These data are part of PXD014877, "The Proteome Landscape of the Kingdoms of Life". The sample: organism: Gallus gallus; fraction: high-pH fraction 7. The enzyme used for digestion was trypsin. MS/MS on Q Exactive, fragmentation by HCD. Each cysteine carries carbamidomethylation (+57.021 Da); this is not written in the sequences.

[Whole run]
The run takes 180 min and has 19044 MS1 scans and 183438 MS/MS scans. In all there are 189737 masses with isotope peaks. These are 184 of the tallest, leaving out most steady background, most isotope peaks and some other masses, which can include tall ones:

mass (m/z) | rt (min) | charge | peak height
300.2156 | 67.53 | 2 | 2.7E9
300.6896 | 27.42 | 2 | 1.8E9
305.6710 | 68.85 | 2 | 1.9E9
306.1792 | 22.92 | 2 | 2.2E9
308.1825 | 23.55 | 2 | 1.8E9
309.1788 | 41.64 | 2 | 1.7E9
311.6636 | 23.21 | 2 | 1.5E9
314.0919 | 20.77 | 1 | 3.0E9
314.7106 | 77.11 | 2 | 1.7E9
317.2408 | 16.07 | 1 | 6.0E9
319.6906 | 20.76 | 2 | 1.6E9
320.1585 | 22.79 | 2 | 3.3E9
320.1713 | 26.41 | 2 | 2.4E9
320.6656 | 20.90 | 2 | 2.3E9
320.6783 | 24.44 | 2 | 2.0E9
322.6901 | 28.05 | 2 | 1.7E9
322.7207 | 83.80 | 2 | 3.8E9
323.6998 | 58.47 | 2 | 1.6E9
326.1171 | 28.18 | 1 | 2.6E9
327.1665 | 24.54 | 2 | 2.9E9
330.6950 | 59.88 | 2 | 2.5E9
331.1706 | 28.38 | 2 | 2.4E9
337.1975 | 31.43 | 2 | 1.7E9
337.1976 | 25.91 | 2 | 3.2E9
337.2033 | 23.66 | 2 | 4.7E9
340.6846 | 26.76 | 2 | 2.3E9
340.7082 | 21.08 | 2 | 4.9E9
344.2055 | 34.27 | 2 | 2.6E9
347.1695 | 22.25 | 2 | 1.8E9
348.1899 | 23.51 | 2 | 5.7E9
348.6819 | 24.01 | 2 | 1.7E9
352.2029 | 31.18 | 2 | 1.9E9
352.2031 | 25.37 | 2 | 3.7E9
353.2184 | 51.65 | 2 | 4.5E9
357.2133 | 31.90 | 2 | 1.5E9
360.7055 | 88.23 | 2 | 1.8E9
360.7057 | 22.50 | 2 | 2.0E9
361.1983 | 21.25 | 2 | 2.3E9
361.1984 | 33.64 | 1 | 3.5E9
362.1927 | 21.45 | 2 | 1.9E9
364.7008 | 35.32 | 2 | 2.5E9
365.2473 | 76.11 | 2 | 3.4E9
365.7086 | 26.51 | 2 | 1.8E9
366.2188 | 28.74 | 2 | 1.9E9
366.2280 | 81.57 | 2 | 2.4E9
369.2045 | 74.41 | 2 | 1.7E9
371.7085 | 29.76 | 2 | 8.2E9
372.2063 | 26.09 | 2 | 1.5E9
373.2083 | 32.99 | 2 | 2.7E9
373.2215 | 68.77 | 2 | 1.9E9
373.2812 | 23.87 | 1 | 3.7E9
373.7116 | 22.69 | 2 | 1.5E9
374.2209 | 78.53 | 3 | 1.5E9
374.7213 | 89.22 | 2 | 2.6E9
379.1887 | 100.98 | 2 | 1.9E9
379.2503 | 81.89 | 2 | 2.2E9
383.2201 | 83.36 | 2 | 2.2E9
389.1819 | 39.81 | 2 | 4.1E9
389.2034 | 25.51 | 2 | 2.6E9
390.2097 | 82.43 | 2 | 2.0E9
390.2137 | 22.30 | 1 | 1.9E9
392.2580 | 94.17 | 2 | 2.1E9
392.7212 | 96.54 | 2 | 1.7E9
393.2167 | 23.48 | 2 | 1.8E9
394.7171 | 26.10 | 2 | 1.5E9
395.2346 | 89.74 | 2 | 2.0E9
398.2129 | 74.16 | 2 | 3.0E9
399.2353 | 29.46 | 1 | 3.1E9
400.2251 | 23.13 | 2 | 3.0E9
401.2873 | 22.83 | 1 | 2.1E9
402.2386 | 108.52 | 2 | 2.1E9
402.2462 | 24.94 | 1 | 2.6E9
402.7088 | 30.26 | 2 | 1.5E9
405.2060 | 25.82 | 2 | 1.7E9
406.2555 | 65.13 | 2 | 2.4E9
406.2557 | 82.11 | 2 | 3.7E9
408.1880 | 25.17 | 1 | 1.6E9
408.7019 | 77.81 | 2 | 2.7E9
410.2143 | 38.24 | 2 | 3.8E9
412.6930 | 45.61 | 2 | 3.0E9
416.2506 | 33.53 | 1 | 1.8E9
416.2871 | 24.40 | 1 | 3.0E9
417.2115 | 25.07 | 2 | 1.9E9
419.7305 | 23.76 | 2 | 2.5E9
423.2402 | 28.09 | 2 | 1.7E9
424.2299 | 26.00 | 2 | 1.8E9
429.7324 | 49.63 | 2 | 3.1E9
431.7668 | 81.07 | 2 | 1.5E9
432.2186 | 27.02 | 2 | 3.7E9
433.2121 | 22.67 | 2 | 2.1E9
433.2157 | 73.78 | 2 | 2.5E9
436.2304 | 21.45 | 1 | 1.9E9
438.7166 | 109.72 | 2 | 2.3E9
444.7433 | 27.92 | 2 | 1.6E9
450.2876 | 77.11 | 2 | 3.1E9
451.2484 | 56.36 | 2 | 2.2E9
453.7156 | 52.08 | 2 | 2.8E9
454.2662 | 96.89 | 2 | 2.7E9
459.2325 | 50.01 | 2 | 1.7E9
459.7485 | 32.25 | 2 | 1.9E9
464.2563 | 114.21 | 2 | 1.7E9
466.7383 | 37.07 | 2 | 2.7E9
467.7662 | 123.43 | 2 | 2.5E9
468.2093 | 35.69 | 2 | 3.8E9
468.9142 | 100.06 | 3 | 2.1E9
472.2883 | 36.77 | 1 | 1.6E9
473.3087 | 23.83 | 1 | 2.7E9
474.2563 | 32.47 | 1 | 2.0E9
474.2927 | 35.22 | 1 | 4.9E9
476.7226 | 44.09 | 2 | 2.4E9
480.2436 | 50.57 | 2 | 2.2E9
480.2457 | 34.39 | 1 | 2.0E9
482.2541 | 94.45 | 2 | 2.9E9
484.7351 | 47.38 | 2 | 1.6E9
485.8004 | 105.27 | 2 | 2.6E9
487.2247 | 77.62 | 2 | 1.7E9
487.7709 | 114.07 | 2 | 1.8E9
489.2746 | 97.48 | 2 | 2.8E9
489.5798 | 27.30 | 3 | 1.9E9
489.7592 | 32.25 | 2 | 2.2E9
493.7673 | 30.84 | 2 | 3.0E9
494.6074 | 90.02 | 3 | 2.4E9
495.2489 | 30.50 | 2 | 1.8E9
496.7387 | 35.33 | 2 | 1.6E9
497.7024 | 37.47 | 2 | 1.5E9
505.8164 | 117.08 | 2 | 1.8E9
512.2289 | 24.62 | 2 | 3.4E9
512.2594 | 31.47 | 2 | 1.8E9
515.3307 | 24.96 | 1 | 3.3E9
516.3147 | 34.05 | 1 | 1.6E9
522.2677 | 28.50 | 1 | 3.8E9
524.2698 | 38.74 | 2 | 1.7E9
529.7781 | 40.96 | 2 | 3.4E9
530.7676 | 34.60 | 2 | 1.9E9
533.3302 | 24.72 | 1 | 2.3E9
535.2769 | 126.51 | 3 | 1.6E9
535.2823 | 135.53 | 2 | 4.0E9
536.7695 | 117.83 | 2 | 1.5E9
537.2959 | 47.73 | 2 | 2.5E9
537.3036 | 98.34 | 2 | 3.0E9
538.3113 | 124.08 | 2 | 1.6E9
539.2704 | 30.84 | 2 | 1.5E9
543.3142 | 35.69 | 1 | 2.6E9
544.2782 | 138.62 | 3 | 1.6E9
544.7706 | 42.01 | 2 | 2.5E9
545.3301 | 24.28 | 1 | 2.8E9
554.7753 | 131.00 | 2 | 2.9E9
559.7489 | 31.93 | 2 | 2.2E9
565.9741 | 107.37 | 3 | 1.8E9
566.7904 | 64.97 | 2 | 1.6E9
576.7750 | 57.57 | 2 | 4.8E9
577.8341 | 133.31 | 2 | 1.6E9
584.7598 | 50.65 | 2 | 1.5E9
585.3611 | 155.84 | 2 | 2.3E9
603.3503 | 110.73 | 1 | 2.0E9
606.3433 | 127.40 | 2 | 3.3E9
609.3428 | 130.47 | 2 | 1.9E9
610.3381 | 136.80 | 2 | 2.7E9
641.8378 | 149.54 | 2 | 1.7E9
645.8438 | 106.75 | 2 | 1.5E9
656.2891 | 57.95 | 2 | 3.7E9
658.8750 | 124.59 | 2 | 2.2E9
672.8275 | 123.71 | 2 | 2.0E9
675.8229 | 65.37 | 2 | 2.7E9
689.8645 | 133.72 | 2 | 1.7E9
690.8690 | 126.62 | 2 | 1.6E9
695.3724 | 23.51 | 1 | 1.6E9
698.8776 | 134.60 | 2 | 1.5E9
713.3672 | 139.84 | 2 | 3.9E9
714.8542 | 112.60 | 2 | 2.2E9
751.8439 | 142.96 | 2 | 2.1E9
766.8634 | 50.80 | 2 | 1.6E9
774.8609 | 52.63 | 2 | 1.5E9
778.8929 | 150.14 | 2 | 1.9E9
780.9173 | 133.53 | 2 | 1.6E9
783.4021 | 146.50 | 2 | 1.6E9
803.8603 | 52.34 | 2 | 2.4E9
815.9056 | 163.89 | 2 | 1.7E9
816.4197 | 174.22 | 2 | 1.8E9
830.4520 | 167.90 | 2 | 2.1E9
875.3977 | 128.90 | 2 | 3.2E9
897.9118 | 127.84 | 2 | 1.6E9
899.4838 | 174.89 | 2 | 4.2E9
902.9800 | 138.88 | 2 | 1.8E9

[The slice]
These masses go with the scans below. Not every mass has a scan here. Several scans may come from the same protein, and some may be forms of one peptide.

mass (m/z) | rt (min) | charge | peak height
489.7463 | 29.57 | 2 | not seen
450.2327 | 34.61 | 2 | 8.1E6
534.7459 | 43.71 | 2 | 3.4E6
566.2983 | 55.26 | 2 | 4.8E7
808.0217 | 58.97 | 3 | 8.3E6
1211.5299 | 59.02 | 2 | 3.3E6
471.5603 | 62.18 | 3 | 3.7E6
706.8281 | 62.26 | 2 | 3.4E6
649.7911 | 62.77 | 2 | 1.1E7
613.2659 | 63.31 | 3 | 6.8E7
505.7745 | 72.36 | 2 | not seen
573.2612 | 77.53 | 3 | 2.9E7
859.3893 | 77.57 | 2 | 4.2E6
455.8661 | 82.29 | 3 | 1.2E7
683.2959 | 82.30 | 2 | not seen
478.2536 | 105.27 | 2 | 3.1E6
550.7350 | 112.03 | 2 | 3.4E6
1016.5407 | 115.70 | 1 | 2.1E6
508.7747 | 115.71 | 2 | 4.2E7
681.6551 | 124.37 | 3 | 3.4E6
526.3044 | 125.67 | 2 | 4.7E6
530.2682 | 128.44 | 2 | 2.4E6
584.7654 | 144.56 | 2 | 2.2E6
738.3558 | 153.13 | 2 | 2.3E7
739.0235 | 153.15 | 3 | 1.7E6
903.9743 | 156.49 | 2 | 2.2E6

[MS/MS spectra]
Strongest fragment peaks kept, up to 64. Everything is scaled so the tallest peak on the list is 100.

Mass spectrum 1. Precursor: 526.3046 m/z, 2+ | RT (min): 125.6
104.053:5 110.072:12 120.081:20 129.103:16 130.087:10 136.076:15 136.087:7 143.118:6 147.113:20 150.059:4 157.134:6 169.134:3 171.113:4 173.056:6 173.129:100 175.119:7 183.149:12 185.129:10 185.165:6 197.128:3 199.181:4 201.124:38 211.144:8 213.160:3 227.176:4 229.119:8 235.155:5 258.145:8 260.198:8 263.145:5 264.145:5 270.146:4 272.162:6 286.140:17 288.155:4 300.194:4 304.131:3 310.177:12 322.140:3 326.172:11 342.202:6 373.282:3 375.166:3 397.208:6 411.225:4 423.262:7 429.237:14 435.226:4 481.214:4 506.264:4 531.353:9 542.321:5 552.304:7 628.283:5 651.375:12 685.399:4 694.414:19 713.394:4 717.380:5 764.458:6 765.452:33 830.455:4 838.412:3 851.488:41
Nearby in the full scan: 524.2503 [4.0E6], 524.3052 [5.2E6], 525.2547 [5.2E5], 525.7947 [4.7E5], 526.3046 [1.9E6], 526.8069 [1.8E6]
Ranking:
1) SLSLVEIYK (confidence 99%)
Source protein: Transformation/transcription domain associated protein (TRRAP, A0A8V0ZNI1)
Peak labels:
- 129.103: y1-H2O
- 130.087: y1-NH3
- 136.076: immonium Y
- 147.113: y1
- 173.129: a2
- 185.165: int LV-CO
- 201.124: b2
- 213.160: int LV
- 229.119: int VE
- 270.146: b3-H2O
- 288.155: b3
- 300.194: int SLV
- 310.177: y2
- 342.202: int LVE
- 423.262: y3
- 429.237: int SLVE
- 552.304: y4
- 651.375: y5
- 764.458: y6
- 851.488: y7

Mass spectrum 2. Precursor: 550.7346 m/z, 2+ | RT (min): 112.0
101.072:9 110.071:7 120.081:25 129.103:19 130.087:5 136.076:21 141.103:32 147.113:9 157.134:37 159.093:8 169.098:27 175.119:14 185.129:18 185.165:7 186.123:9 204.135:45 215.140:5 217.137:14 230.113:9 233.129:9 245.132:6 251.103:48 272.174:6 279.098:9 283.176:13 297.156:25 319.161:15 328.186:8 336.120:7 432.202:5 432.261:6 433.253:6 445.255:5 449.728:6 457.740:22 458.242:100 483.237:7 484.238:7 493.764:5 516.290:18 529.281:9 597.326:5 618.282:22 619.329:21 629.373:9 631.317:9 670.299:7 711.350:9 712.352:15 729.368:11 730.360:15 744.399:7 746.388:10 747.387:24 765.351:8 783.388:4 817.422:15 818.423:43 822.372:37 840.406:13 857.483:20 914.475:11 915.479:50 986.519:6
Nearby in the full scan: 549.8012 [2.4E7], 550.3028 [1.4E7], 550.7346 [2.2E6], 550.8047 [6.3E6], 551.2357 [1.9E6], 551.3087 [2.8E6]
Ranking:
1) DYGFWCPR (confidence 99%)
Source protein: Frizzled-6 (FZD6, Q9PTW1) (or a close relative)
Peak labels:
- 120.081: immonium F
- 136.076: immonium Y
- 159.093: immonium W
- 175.119: y1
- 251.103: a2
- 272.174: y2
- 279.098: b2
- 336.120: b3
- 432.202: y3
- 618.282: y4
- 765.351: y5
- 822.372: y6

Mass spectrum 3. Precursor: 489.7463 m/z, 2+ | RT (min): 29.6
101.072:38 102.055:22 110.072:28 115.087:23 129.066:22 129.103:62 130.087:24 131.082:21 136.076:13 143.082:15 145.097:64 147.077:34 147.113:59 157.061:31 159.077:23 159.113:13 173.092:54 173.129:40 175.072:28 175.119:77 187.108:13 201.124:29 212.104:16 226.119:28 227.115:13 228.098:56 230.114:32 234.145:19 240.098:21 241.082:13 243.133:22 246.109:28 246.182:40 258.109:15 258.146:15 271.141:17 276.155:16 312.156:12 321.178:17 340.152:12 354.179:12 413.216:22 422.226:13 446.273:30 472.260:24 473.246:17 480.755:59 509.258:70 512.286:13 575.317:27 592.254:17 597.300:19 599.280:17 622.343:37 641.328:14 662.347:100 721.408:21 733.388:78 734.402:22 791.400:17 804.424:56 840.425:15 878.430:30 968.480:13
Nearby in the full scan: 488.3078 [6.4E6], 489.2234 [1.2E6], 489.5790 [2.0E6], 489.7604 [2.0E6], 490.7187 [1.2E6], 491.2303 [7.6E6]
Ranking:
1) SSAASESLAR (confidence 80%)
2) SSAAGSSNAVK (confidence 20%)
More than one peptide fits the precursor and some of the fragments.
Source protein: Transformation/transcription domain associated protein (TRRAP, A0A8V0ZNI1), if the peptide is right
Peak labels for the leading candidate:
- 102.055: immonium E
- 147.077: a2
- 157.061: b2-H2O
- 175.072: b2
- 175.119: y1
- 212.104: int SAA-H2O
- 228.098: b3-H2O
- 230.114: int SAA
- 246.109: b3
- 446.273: y4
- 575.317: y5
- 662.347: y6
- 733.388: y7
- 804.424: y8

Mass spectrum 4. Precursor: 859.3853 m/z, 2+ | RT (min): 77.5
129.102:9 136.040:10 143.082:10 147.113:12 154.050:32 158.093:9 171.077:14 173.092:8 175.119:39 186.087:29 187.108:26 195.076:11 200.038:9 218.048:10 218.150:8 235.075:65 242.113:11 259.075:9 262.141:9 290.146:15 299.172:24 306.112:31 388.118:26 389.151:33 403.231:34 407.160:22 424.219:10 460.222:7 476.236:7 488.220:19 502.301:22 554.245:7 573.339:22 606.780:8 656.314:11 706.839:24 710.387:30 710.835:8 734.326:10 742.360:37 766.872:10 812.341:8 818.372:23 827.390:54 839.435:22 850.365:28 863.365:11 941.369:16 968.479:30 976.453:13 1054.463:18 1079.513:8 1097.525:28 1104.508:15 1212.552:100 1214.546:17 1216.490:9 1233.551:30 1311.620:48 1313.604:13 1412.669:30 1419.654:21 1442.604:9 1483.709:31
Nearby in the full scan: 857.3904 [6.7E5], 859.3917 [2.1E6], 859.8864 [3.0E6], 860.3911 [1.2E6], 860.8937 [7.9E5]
Ranking:
1) SM[Oxidation]ATVDEEEHAVLDR (confidence 99%)
Source protein: NudC domain-containing protein 3 (NUDCD3, A0A1D5PY00)
Peak labels:
- 158.093: y1-NH3
- 171.077: b2-CH4SO
- 173.092: int AT
- 175.119: y1
- 235.075: b2
- 242.113: b3-CH4SO
- 290.146: y2
- 306.112: b3
- 389.151: b4-H2O
- 403.231: y3
- 407.160: b4
- 476.236: y8-NH3^2
- 488.220: b5-H2O
- 502.301: y4
- 573.339: y5
- 606.780: y10^2
- 656.314: y11^2
- 706.839: y12^2
- 742.360: y13^2
- 827.390: p-CH4SO^2
- 839.435: y7
- 968.479: y8
- 1079.513: y9-H2O
- 1097.525: y9
- 1212.552: y10
- 1216.490: b11
- 1311.620: y11
- 1412.669: y12
- 1483.709: y13

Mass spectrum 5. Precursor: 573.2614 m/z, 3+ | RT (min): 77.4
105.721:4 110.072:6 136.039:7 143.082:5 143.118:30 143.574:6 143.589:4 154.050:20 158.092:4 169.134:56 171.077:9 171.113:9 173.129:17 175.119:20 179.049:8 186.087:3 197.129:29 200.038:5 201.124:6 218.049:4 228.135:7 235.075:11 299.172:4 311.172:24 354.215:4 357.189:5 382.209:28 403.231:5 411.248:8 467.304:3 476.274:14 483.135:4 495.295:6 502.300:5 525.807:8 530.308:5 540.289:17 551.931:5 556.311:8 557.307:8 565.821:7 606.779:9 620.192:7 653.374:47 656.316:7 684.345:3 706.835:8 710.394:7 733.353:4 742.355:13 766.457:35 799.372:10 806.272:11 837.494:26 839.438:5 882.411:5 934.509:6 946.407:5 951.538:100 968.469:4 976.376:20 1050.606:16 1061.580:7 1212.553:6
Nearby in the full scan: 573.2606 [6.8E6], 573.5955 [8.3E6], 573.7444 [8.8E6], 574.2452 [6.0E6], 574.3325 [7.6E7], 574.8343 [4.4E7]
The same neutral mass as scan 4, at another charge and at about the same time. Recurring here: that scan's y3, y4, y7, y10, y10^2, y11^2, y12^2 and y13^2.
Ranking:
1) SM[Oxidation]ATVDEEEHAVLDR (confidence 99%)
Source protein: NudC domain-containing protein 3 (NUDCD3, A0A1D5PY00)
Peak labels:
- 110.072: immonium H
- 158.092: y1-NH3
- 171.077: b2-CH4SO
- 175.119: y1
- 235.075: b2
- 403.231: y3
- 502.300: y4
- 551.931: p-CH4SO^3
- 556.311: y5-NH3
- 606.779: y10^2
- 656.316: y11^2
- 706.835: y12^2
- 710.394: y6
- 733.353: y13-H2O^2
- 742.355: y13^2
- 839.438: y7
- 1212.553: y10

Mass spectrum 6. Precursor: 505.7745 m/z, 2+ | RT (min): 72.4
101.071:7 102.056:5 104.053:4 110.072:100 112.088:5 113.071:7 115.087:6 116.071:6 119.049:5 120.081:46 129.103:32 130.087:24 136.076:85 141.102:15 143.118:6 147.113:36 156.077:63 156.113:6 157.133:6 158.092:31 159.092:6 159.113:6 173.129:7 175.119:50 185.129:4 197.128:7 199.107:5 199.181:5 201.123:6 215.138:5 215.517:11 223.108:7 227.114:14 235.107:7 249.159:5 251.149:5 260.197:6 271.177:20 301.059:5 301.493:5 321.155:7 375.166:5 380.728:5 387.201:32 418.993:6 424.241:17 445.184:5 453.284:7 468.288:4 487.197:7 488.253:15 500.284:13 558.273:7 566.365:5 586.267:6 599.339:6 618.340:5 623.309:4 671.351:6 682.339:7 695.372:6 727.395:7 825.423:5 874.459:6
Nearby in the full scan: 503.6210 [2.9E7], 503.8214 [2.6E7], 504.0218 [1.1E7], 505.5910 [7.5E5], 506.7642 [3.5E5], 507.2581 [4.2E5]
Ranking:
1) YSGHLLLAH (confidence 99%)
Source protein: Transformation/transcription domain associated protein (TRRAP, A0A8V0ZNI1)
Peak labels:
- 110.072: immonium H
- 136.076: immonium Y
- 156.077: y1
- 223.108: a2
- 227.114: y2
- 380.728: y7^2
- 424.241: y8^2
- 445.184: b4
- 453.284: y4
- 558.273: b5
- 566.365: y5
- 671.351: b6

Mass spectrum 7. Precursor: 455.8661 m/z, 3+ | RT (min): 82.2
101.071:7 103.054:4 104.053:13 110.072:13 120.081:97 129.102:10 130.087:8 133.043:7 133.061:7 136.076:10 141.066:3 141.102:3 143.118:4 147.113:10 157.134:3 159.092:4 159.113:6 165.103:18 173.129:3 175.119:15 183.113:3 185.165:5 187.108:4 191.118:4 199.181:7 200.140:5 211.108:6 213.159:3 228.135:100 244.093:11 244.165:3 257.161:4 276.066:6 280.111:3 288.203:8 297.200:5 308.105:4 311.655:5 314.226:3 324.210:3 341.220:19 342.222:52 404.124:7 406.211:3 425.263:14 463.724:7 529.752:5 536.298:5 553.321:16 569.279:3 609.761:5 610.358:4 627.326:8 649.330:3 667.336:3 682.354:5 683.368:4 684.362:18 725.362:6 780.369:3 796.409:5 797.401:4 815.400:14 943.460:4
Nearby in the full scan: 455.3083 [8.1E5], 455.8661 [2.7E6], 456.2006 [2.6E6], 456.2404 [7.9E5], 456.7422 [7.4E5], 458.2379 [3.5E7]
Ranking:
1) FCDQMMQHLR (confidence 99%)
Source protein: Transformation/transcription domain associated protein (TRRAP, A0A8V0ZNI1)
Peak labels:
- 101.071: immonium Q
- 104.053: immonium M
- 110.072: immonium H
- 120.081: immonium F
- 133.043: immonium C(cam)
- 175.119: y1
- 280.111: a2
- 288.203: y2
- 308.105: b2
- 404.124: int CDQ
- 425.263: y3
- 463.724: y7-NH3^2
- 529.752: y8^2
- 536.298: y4-NH3
- 553.321: y4
- 609.761: y9^2
- 667.336: y5-NH3
- 684.362: y5
- 815.400: y6
- 943.460: y7

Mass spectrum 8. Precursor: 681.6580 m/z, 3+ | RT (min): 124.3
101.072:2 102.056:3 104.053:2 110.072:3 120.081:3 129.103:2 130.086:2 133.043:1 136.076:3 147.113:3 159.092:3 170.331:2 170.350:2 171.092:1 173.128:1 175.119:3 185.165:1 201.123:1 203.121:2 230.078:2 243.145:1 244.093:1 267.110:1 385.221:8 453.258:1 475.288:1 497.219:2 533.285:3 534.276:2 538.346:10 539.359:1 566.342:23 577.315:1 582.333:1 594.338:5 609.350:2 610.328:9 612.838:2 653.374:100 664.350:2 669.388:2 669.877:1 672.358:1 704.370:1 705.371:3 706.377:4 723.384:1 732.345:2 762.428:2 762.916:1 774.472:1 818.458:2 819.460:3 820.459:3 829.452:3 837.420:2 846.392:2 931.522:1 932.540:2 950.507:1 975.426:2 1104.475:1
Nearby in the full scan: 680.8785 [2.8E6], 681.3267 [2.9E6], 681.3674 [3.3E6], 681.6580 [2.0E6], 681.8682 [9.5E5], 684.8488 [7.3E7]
Ranking:
1) NDECWLAN[Deamidated]QHSLVSQLK (confidence 40%)
2) N[Deamidated]DECWLANQHSLVSQLK (confidence 30%)
3) NDECWLANQ[Deamidated]HSLVSQLK (confidence 10%)
4) NDECWLANQHSLVSQLK with an M+1 precursor (confidence 5%)
Deamidation and a 13C precursor both add about 1 Da.
Source protein: Transformation/transcription domain associated protein (TRRAP, A0A8V0ZNI1)
Peak labels for the leading candidate:
- 101.072: immonium Q
- 102.056: immonium E
- 110.072: immonium H
- 129.103: y1-H2O
- 130.086: y1-NH3
- 133.043: immonium C(cam)
- 147.113: y1
- 159.092: immonium W
- 230.078: b2
- 475.288: y4
- 669.877: y12^2
- 762.916: y13^2
- 774.472: y7

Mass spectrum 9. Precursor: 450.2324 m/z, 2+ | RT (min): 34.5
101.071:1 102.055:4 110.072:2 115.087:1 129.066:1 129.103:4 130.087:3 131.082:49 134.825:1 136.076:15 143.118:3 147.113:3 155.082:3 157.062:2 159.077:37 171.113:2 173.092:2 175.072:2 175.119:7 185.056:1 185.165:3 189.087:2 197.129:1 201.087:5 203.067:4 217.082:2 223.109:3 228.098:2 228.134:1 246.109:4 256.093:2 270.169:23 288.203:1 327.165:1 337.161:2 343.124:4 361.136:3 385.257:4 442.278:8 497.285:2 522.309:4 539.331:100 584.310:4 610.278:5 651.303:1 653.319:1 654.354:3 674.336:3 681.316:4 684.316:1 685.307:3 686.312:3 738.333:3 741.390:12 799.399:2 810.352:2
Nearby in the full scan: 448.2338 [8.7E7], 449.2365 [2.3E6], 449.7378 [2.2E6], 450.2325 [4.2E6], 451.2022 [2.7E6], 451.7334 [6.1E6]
Ranking:
1) SASDPGPIR (confidence 99%)
Source protein: Transformation/transcription domain associated protein (TRRAP, A0A8V0ZNI1)
Peak labels:
- 131.082: a2
- 155.082: int PG
- 159.077: b2
- 175.072: int SD-CO
- 175.119: y1
- 185.056: int SD-H2O
- 203.067: int SD
- 228.098: b3-H2O
- 246.109: b3
- 270.169: y5^2
- 288.203: y2
- 343.124: b4-H2O
- 361.136: b4
- 385.257: y3
- 442.278: y4
- 522.309: y5-NH3
- 539.331: y5
- 654.354: y6
- 741.390: y7

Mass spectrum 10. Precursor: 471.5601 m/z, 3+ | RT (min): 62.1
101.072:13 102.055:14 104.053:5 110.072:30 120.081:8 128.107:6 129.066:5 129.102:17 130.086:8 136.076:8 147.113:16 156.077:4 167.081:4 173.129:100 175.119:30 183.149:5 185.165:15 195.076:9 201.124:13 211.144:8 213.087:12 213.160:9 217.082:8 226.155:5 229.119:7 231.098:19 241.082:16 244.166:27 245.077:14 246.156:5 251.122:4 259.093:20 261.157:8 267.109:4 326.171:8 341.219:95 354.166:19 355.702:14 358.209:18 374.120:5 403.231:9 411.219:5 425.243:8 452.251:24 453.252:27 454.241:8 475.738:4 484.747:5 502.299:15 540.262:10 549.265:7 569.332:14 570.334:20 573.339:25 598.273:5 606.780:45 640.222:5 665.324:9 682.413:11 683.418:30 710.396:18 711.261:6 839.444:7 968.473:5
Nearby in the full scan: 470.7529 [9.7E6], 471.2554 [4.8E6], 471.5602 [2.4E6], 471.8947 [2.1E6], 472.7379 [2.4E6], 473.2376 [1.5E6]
Against scan 4, the neutral mass is about 305.10 Da lighter. The peaks in common include scan 4's y1, y3, y4, y5, y7, y8 and y10^2.
Ranking:
1) TVDEEEHAVLDR (confidence 99%)
Source protein: NudC domain-containing protein 3 (NUDCD3, A0A1D5PY00)
Peak labels:
- 102.055: immonium E
- 110.072: immonium H
- 173.129: a2
- 175.119: y1
- 201.124: b2
- 355.702: y6^2
- 374.120: int DEE
- 403.231: y3
- 411.219: y7-H2O^2
- 475.738: y8-H2O^2
- 484.747: y8^2
- 502.299: y4
- 540.262: y9-H2O^2
- 549.265: y9^2
- 573.339: y5
- 606.780: y10^2
- 710.396: y6
- 839.444: y7
- 968.473: y8

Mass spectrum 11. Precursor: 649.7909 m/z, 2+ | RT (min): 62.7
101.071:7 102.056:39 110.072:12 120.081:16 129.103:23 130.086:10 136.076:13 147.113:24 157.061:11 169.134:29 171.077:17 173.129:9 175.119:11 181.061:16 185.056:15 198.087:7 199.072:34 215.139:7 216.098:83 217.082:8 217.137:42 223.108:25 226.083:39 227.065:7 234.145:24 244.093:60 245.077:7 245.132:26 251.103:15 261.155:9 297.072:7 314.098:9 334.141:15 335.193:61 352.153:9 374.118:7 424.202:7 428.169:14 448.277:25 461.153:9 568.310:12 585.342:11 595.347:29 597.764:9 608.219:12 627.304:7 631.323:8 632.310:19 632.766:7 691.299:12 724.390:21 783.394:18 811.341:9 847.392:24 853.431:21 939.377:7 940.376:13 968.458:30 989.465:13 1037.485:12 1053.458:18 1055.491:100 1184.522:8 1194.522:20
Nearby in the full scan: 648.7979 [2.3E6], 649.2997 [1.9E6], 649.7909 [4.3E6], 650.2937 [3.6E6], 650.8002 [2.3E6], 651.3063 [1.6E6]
Ranking:
1) NESDEEFITSK (confidence 99%)
Source protein: NEDD4 binding protein 2 like 2 (N4BP2L2, A0A8V0XTB8)
Peak labels:
- 102.056: immonium E
- 120.081: immonium F
- 129.103: y1-H2O
- 130.086: y1-NH3
- 147.113: y1
- 199.072: int ES-H2O
- 215.139: int IT
- 216.098: a2
- 217.082: int ES
- 226.083: b2-H2O
- 227.065: b2-NH3
- 234.145: y2
- 244.093: b2
- 245.077: int DE
- 314.098: b3-NH3
- 335.193: y3
- 374.118: int DEE
- 448.277: y4
- 461.153: int ESDE
- 595.347: y5
- 724.390: y6
- 853.431: y7
- 968.458: y8
- 1037.485: y9-H2O
- 1055.491: y9

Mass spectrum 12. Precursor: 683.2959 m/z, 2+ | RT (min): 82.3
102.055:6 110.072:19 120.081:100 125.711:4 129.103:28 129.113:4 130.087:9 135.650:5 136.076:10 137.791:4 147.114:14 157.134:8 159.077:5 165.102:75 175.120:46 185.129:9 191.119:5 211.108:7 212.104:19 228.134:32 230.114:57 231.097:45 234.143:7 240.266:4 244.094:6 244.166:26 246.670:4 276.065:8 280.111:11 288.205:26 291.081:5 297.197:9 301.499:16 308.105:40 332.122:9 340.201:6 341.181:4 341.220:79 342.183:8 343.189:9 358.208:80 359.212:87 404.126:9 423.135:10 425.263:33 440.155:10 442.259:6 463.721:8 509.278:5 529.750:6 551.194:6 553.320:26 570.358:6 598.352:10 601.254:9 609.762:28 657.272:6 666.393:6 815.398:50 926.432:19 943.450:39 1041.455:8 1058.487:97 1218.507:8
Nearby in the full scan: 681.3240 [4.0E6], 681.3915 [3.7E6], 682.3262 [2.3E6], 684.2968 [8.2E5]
Same neutral mass as scan 7, at another charge and at about the same time. Shared peaks include scan 7's y1, y2, y3, y4, y6, y7, y8^2 and y9^2.
Ranking:
1) FCDQMMQHLR (confidence 99%)
Source protein: Transformation/transcription domain associated protein (TRRAP, A0A8V0ZNI1)
Peak labels:
- 110.072: immonium H
- 120.081: immonium F
- 129.113: immonium R
- 175.120: y1
- 244.094: int DQ
- 276.065: int CD
- 280.111: a2
- 288.205: y2
- 308.105: b2
- 404.126: int CDQ
- 423.135: b3
- 425.263: y3
- 463.721: y7-NH3^2
- 529.750: y8^2
- 551.194: b4
- 553.320: y4
- 601.254: y9-NH3^2
- 609.762: y9^2
- 815.398: y6
- 926.432: y7-NH3
- 943.450: y7
- 1041.455: y8-NH3
- 1058.487: y8
- 1218.507: y9

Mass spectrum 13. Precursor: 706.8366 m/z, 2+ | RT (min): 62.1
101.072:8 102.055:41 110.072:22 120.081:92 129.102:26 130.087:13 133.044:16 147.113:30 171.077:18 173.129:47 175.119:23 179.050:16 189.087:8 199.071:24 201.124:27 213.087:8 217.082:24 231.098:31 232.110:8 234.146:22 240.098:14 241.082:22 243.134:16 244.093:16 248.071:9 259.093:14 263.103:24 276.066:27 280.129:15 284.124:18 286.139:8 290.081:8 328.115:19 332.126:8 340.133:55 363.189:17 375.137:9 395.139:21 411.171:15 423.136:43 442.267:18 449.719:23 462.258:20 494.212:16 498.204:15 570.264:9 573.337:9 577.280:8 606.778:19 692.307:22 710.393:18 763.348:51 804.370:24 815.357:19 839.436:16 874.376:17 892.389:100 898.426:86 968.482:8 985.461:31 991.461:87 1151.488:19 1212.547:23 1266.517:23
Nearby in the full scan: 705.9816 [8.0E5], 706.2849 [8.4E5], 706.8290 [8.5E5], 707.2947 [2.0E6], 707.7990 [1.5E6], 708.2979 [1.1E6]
Same neutral mass as scan 10, in a different charge state and at about the same time. Recurring here: scan 10's b2, y1, y5, y6, y7, y8 and y10^2.
Ranking:
1) TVDEEEHAVLDR (confidence 90%)
Source protein: NudC domain-containing protein 3 (NUDCD3, A0A1D5PY00)
Peak labels:
- 102.055: immonium E
- 110.072: immonium H
- 173.129: a2
- 175.119: y1
- 201.124: b2
- 573.337: y5
- 606.778: y10^2
- 710.393: y6
- 839.436: y7
- 968.482: y8
- 1212.547: y10

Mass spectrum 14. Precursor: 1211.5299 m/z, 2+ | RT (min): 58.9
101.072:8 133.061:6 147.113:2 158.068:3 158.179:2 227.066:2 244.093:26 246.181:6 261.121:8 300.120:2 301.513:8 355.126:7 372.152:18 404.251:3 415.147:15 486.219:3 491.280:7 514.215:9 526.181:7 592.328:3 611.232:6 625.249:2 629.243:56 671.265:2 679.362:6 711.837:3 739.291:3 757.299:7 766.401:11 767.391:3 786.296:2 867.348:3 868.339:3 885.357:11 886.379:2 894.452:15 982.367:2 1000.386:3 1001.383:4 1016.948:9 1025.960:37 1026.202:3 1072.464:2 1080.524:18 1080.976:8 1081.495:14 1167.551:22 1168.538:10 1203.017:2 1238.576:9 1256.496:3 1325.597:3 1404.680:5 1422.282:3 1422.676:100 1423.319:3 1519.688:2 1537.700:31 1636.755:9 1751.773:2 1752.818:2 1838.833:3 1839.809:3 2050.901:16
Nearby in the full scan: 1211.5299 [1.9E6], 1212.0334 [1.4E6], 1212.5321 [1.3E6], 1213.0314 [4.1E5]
Ranking:
1) DQQPDSDVDPSASGEGASSTSSAVK (confidence 99%)
Source protein: Transformation/transcription domain associated protein (TRRAP, A0A8V0ZNI1)
Peak labels:
- 101.072: immonium Q
- 147.113: y1
- 227.066: b2-NH3
- 244.093: b2
- 246.181: y2
- 300.120: int PDS
- 355.126: b3-NH3
- 372.152: b3
- 404.251: y4
- 415.147: int PDSD
- 491.280: y5
- 514.215: int PDSDV
- 592.328: y6
- 629.243: int PDSDVD
- 671.265: b6
- 679.362: y7
- 711.837: y16^2
- 766.401: y8
- 786.296: b7
- 867.348: b8-H2O
- 868.339: b8-NH3
- 885.357: b8
- 894.452: y10
- 982.367: b9-H2O
- 1000.386: b9
- 1001.383: b9 iso1
- 1016.948: y22-H2O^2
- 1025.960: y22^2
- 1080.524: y12
- 1080.976: y23-H2O^2
- 1167.551: y13
- 1203.017: p-NH3^2
- 1238.576: y14
- 1325.597: y15
- 1404.680: y16-H2O
- 1422.676: y16
- 1519.688: y17-H2O
- 1537.700: y17
- 1636.755: y18
- 1751.773: y19
- 1838.833: y20
- 2050.901: y22

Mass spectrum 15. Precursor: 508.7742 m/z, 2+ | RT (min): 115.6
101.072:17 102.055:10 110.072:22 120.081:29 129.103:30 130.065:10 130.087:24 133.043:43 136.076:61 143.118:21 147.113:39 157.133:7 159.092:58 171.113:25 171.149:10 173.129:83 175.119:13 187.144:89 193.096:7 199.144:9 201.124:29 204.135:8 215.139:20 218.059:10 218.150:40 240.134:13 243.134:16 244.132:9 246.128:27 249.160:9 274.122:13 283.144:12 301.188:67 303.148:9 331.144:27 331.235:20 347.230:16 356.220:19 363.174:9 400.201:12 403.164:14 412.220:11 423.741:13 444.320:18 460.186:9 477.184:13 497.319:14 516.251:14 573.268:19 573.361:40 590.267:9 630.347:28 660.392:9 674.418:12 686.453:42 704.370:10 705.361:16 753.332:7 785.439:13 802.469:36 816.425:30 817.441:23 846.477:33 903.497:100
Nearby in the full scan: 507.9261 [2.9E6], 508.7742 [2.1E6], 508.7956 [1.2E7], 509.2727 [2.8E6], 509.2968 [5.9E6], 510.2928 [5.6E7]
Ranking:
1) SLWSLEPGK (confidence 98%)
Source protein: NudC domain-containing protein 3 (NUDCD3, A0A1D5PY00)
Peak labels:
- 102.055: immonium E
- 129.103: y1-H2O
- 130.087: y1-NH3
- 147.113: y1
- 159.092: immonium W
- 173.129: a2
- 201.124: b2
- 204.135: y2
- 301.188: y3
- 400.201: y7-NH3^2
- 412.220: y4-H2O
- 630.347: y6
- 816.425: y7

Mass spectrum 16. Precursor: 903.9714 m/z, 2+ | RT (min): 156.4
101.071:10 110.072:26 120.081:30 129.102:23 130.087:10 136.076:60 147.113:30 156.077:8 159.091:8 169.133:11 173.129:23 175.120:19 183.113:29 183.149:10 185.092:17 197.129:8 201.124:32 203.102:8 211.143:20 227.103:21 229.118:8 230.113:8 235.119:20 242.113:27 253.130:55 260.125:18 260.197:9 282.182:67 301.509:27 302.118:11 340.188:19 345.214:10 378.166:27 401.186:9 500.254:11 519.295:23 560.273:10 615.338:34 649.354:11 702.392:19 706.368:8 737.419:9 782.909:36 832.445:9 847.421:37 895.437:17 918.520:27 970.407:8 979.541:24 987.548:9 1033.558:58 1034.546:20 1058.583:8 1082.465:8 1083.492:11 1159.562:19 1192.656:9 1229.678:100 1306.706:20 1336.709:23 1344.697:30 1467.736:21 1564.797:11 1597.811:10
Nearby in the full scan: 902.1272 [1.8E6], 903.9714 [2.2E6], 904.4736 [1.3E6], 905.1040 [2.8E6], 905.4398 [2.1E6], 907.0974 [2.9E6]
Ranking:
1) LPEMGSNVELSNLYLK (confidence 99%)
Source protein: Transformation/transcription domain associated protein (TRRAP, A0A8V0ZNI1)
Peak labels:
- 129.102: y1-H2O
- 130.087: y1-NH3
- 136.076: immonium Y
- 147.113: y1
- 183.149: a2
- 211.143: b2
- 260.197: y2
- 340.188: b3
- 737.419: y6
- 847.421: y15^2
- 979.541: y8
- 1192.656: y10
- 1336.709: y12
- 1467.736: y13

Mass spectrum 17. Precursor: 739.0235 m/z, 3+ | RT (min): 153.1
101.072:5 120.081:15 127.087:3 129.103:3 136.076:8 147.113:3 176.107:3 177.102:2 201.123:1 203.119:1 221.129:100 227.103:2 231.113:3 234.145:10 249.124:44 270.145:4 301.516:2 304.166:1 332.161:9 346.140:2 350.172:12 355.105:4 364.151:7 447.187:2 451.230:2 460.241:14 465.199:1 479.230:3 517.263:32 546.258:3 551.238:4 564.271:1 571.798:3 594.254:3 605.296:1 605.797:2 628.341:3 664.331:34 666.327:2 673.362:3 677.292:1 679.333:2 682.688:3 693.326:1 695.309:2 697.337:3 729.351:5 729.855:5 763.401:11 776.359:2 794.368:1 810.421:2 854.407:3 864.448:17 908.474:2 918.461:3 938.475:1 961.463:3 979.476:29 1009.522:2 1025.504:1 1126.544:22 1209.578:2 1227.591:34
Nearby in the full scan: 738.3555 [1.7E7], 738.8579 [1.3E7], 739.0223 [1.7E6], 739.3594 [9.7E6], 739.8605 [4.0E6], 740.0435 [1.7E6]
Ranking:
1) SSNEPPKTFTFDTVFGPESK (confidence 99%)
Source protein: Kinesin-like protein KIF3A (KIF3A, Q9Y496, Homo sapiens)
Peak labels:
- 120.081: immonium F
- 129.103: y1-H2O
- 147.113: y1
- 201.123: int TV
- 221.129: int TF-CO
- 227.103: int EP
- 231.113: int TF-H2O
- 234.145: y2
- 249.124: int TF
- 304.166: int VFG
- 332.161: int TFT-H2O
- 346.140: int TFD-H2O
- 350.172: int TFT
- 364.151: int TFD
- 460.241: y4
- 465.199: int TFDT
- 517.263: y5
- 594.254: b6-H2O
- 605.296: y11-H2O^2
- 664.331: y6
- 729.351: y13-H2O^2
- 729.855: y13-H2O^2 iso1
- 763.401: y7
- 864.448: y8
- 961.463: y9-H2O
- 979.476: y9
- 1126.544: y10
- 1209.578: y11-H2O
- 1227.591: y11

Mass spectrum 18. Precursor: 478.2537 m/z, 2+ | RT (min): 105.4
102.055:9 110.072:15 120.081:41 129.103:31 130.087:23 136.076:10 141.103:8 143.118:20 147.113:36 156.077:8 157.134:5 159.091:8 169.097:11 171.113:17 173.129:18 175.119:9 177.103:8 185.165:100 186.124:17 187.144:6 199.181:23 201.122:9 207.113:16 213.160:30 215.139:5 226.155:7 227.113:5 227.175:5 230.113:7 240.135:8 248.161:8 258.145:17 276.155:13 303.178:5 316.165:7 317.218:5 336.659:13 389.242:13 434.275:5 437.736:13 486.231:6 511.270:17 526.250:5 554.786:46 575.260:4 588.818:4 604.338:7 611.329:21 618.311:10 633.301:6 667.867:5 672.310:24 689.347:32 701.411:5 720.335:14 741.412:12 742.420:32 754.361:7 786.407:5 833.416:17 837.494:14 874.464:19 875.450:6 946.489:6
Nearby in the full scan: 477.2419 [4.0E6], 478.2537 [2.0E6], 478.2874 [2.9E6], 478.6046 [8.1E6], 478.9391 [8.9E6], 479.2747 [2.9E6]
Ranking:
1) GIIPNSFAH (confidence 75%)
Source protein: Kinesin-like protein KIF3A (KIF3A, Q9Y496, Homo sapiens) (or a close relative), if the peptide is right
Peak labels:
- 110.072: immonium H
- 120.081: immonium F
- 143.118: a2
- 156.077: y1
- 171.113: b2
- 227.113: y2
- 336.659: y6^2
- 575.260: y5
- 672.310: y6

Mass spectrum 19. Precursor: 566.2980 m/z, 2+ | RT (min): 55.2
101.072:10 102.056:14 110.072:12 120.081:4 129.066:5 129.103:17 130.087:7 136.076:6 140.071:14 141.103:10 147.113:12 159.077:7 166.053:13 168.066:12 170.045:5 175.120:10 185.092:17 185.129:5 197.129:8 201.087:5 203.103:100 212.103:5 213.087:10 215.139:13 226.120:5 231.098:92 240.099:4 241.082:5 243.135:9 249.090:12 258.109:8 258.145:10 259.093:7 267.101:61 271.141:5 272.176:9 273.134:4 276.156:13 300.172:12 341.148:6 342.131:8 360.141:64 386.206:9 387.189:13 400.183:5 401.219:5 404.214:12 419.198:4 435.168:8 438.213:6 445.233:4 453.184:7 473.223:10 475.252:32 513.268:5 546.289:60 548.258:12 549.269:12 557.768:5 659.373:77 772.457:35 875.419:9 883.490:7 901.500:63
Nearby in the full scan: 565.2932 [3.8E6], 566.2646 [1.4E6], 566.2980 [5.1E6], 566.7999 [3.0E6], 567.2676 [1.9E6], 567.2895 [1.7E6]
Ranking:
1) TEEIIAAQEK (confidence 99%)
Source protein: Transformation/transcription domain associated protein (TRRAP, A0A8V0ZNI1)
Peak labels:
- 101.072: immonium Q
- 102.056: immonium E
- 129.103: y1-H2O
- 130.087: y1-NH3
- 147.113: y1
- 185.129: int IA
- 203.103: a2
- 213.087: b2-H2O
- 215.139: int EI-CO
- 231.098: b2
- 240.099: int QE-H2O
- 241.082: int EE-H2O
- 243.135: int EI
- 258.109: int QE
- 258.145: y2-H2O
- 259.093: int EE
- 271.141: int AAQ
- 276.156: y2
- 342.131: b3-H2O
- 360.141: b3
- 386.206: y3-H2O
- 387.189: y3-NH3
- 400.183: int AAQE
- 404.214: y3
- 445.233: a4
- 473.223: b4
- 475.252: y4
- 546.289: y5
- 659.373: y6
- 772.457: y7
- 883.490: y8-H2O
- 901.500: y8

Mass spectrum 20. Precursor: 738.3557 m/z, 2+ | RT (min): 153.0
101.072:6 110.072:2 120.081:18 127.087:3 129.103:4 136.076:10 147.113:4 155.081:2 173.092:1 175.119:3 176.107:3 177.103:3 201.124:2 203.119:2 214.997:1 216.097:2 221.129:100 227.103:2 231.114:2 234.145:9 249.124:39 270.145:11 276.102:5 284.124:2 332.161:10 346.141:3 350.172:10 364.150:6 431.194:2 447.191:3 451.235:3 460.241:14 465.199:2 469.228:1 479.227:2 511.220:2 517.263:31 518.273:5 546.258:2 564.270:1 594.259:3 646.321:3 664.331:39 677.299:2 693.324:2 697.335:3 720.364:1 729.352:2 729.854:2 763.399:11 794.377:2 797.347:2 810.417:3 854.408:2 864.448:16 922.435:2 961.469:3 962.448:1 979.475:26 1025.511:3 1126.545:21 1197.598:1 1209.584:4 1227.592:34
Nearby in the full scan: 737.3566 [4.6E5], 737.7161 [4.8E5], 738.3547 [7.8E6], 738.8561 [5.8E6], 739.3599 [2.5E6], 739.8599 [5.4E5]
Relative to scan 17, the neutral mass is about 739.35 Da lighter. The peaks in common include that scan's y4, y5, y6, y7, y8, y9, y10 and y11.
Ranking:
1) TFTFDTVFGPESK (confidence 99%)
Source protein: Kinesin-like protein KIF3A (KIF3A, Q9Y496, Homo sapiens)
Peak labels:
- 120.081: immonium F
- 127.087: int GP-CO
- 129.103: y1-H2O
- 147.113: y1
- 155.081: int GP
- 201.124: int TV
- 221.129: a2
- 227.103: int PE
- 231.114: b2-H2O
- 234.145: y2
- 249.124: b2
- 284.124: int GPE
- 332.161: b3-H2O
- 346.141: int TFD-H2O
- 350.172: b3
- 364.150: int TFD
- 431.194: int FGPE
- 460.241: y4
- 465.199: int TFDT
- 479.227: b4-H2O
- 511.220: int FTFD
- 517.263: y5
- 594.259: b5-H2O
- 646.321: y6-H2O
- 664.331: y6
- 729.352: p-H2O^2
- 729.854: p-H2O^2 iso1
- 763.399: y7
- 794.377: b7-H2O
- 864.448: y8
- 961.469: y9-H2O
- 962.448: y9-NH3
- 979.475: y9
- 1126.545: y10
- 1209.584: y11-H2O
- 1227.592: y11

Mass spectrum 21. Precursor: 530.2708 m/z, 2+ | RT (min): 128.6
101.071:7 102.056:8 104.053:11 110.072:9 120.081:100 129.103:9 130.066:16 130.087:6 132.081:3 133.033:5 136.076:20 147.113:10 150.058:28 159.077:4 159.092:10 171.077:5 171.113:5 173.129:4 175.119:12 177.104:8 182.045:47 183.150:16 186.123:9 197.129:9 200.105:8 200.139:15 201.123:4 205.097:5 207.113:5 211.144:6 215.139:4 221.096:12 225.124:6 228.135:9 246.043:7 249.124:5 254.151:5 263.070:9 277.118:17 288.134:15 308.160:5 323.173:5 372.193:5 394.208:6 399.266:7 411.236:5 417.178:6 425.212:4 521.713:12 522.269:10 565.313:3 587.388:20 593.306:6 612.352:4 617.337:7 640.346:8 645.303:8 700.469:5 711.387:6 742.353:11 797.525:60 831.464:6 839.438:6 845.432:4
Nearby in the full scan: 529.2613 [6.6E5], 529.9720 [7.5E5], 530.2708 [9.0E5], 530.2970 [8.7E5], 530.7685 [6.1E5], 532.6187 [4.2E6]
Ranking:
1) LGFPPGAAQAM (confidence 80%)
Source protein: NudC domain-containing protein 3 (NUDCD3, A0A1D5PY00), if the peptide is right
Peak labels:
- 101.071: immonium Q
- 104.053: immonium M
- 120.081: immonium F
- 150.058: y1
- 171.113: b2
- 200.105: int GAA
- 221.096: y2
- 323.173: int PPGA
- 394.208: int PPGAA
- 425.212: int PGAAQ
- 522.269: int PPGAAQ
- 612.352: a7
- 640.346: b7
- 645.303: y7
- 711.387: b8
- 742.353: y8
- 839.438: b9

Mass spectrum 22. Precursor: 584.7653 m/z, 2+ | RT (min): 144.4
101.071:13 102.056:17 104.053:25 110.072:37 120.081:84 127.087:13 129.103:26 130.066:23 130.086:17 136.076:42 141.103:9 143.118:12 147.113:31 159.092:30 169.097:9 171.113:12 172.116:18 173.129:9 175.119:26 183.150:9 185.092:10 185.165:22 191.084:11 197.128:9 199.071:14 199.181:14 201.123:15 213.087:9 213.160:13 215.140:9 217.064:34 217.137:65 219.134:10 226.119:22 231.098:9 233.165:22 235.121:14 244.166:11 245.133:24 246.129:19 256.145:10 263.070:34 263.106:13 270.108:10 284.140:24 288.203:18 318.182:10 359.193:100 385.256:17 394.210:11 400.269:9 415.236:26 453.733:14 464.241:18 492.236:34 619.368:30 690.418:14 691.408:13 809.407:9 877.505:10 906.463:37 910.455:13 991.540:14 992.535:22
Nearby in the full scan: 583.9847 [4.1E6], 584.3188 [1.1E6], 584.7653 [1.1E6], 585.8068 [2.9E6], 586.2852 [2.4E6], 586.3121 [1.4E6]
Ranking:
1) M[Oxidation]DPAWHPWL (confidence 95%)
Source protein: Transformation/transcription domain associated protein (TRRAP, A0A8V0ZNI1) (or a close relative)
Peak labels:
- 104.053: immonium M
- 110.072: immonium H
- 159.092: immonium W
- 199.071: b2-CH4SO
- 263.070: b2
- 318.182: y2
- 415.236: y3
- 453.733: y7^2
- 809.407: y6
- 906.463: y7

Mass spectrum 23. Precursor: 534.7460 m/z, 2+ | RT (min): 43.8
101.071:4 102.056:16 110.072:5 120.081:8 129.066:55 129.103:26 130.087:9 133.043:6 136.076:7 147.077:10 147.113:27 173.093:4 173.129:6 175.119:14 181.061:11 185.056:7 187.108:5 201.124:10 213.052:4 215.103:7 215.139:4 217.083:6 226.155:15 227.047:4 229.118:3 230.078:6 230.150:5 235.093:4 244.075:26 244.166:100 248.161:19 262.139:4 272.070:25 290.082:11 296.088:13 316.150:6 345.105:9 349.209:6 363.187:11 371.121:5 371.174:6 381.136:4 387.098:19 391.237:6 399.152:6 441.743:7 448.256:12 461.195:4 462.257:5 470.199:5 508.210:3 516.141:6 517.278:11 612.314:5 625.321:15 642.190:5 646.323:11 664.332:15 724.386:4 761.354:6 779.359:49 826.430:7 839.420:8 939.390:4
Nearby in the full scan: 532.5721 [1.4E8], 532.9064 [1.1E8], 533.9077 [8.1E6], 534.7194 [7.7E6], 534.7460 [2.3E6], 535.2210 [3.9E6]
Ranking:
1) DNDVYVTDK (confidence 90%)
Source protein: E3 ubiquitin-protein ligase RNF4 (RNF4, A0A8V0YV27)
Peak labels:
- 129.103: y1-H2O
- 130.087: y1-NH3
- 136.076: immonium Y
- 147.113: y1
- 213.052: b2-NH3
- 230.078: b2
- 262.139: y2
- 345.105: b3
- 363.187: y3
- 462.257: y4
- 625.321: y5
- 724.386: y6
- 839.420: y7

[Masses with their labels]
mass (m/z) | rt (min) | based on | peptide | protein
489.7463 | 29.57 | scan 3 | SSAASESLAR (uncertain) | TRRAP, if the peptide is right
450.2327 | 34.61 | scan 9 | SASDPGPIR | TRRAP
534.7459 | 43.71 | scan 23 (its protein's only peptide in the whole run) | DNDVYVTDK | RNF4 (rests on one peptide)
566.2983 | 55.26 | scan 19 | TEEIIAAQEK | TRRAP
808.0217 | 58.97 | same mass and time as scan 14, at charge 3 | DQQPDSDVDPSASGEGASSTSSAVK | TRRAP
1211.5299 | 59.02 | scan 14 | DQQPDSDVDPSASGEGASSTSSAVK | TRRAP
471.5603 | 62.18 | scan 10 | TVDEEEHAVLDR | NUDCD3
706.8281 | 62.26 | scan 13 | TVDEEEHAVLDR | NUDCD3
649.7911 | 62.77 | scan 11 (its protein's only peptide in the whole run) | NESDEEFITSK | N4BP2L2 (rests on one peptide)
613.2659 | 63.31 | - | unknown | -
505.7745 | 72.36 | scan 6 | YSGHLLLAH | TRRAP
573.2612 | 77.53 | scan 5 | SM[Oxidation]ATVDEEEHAVLDR | NUDCD3
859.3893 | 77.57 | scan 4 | SM[Oxidation]ATVDEEEHAVLDR | NUDCD3
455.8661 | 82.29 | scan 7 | FCDQMMQHLR | TRRAP
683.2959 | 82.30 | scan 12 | FCDQMMQHLR | TRRAP
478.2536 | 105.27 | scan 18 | GIIPNSFAH (uncertain) | KIF3A (or a close relative), if the peptide is right
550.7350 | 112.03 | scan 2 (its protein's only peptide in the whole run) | DYGFWCPR | FZD6 (or a close relative) (rests on one peptide)
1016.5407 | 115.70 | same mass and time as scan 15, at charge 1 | SLWSLEPGK | NUDCD3
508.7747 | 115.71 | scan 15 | SLWSLEPGK | NUDCD3
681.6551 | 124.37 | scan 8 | NDECWLAN[Deamidated]QHSLVSQLK (uncertain) | TRRAP
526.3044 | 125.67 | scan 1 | SLSLVEIYK | TRRAP
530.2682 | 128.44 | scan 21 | LGFPPGAAQAM (uncertain) | NUDCD3, if the peptide is right
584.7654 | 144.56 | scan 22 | M[Oxidation]DPAWHPWL | TRRAP (or a close relative)
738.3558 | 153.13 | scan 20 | TFTFDTVFGPESK | KIF3A
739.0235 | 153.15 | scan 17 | SSNEPPKTFTFDTVFGPESK | KIF3A
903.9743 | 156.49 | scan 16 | LPEMGSNVELSNLYLK | TRRAP

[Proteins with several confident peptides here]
- Scans 1, 6, 7, 8, 9, 12, 14, 16, 19 and 22: 9 peptides of Transformation/transcription domain associated protein (TRRAP, A0A8V0ZNI1). These scans cover residues 685-700, 1215-1224, 1451-1460, 1622-1638, 1851-1859, 1993-2017, 3262-3270, 3568-3576 and 3829-3837 of its 3855 residues. 1 of the peptides could also come from a close relative. Scan 3 may belong here too.
- Scans 4, 5, 10, 13 and 15: 3 peptides of NudC domain-containing protein 3 (NUDCD3, A0A1D5PY00). These scans cover residues 246-254 and 288-302 of its 356 residues. Scan 21 may belong here too.
- Scans 17 and 20: 2 peptides of Kinesin-like protein KIF3A (KIF3A, Q9Y496, Homo sapiens). These scans cover residues 53-72 of its 699 residues. Scan 18 may belong here too.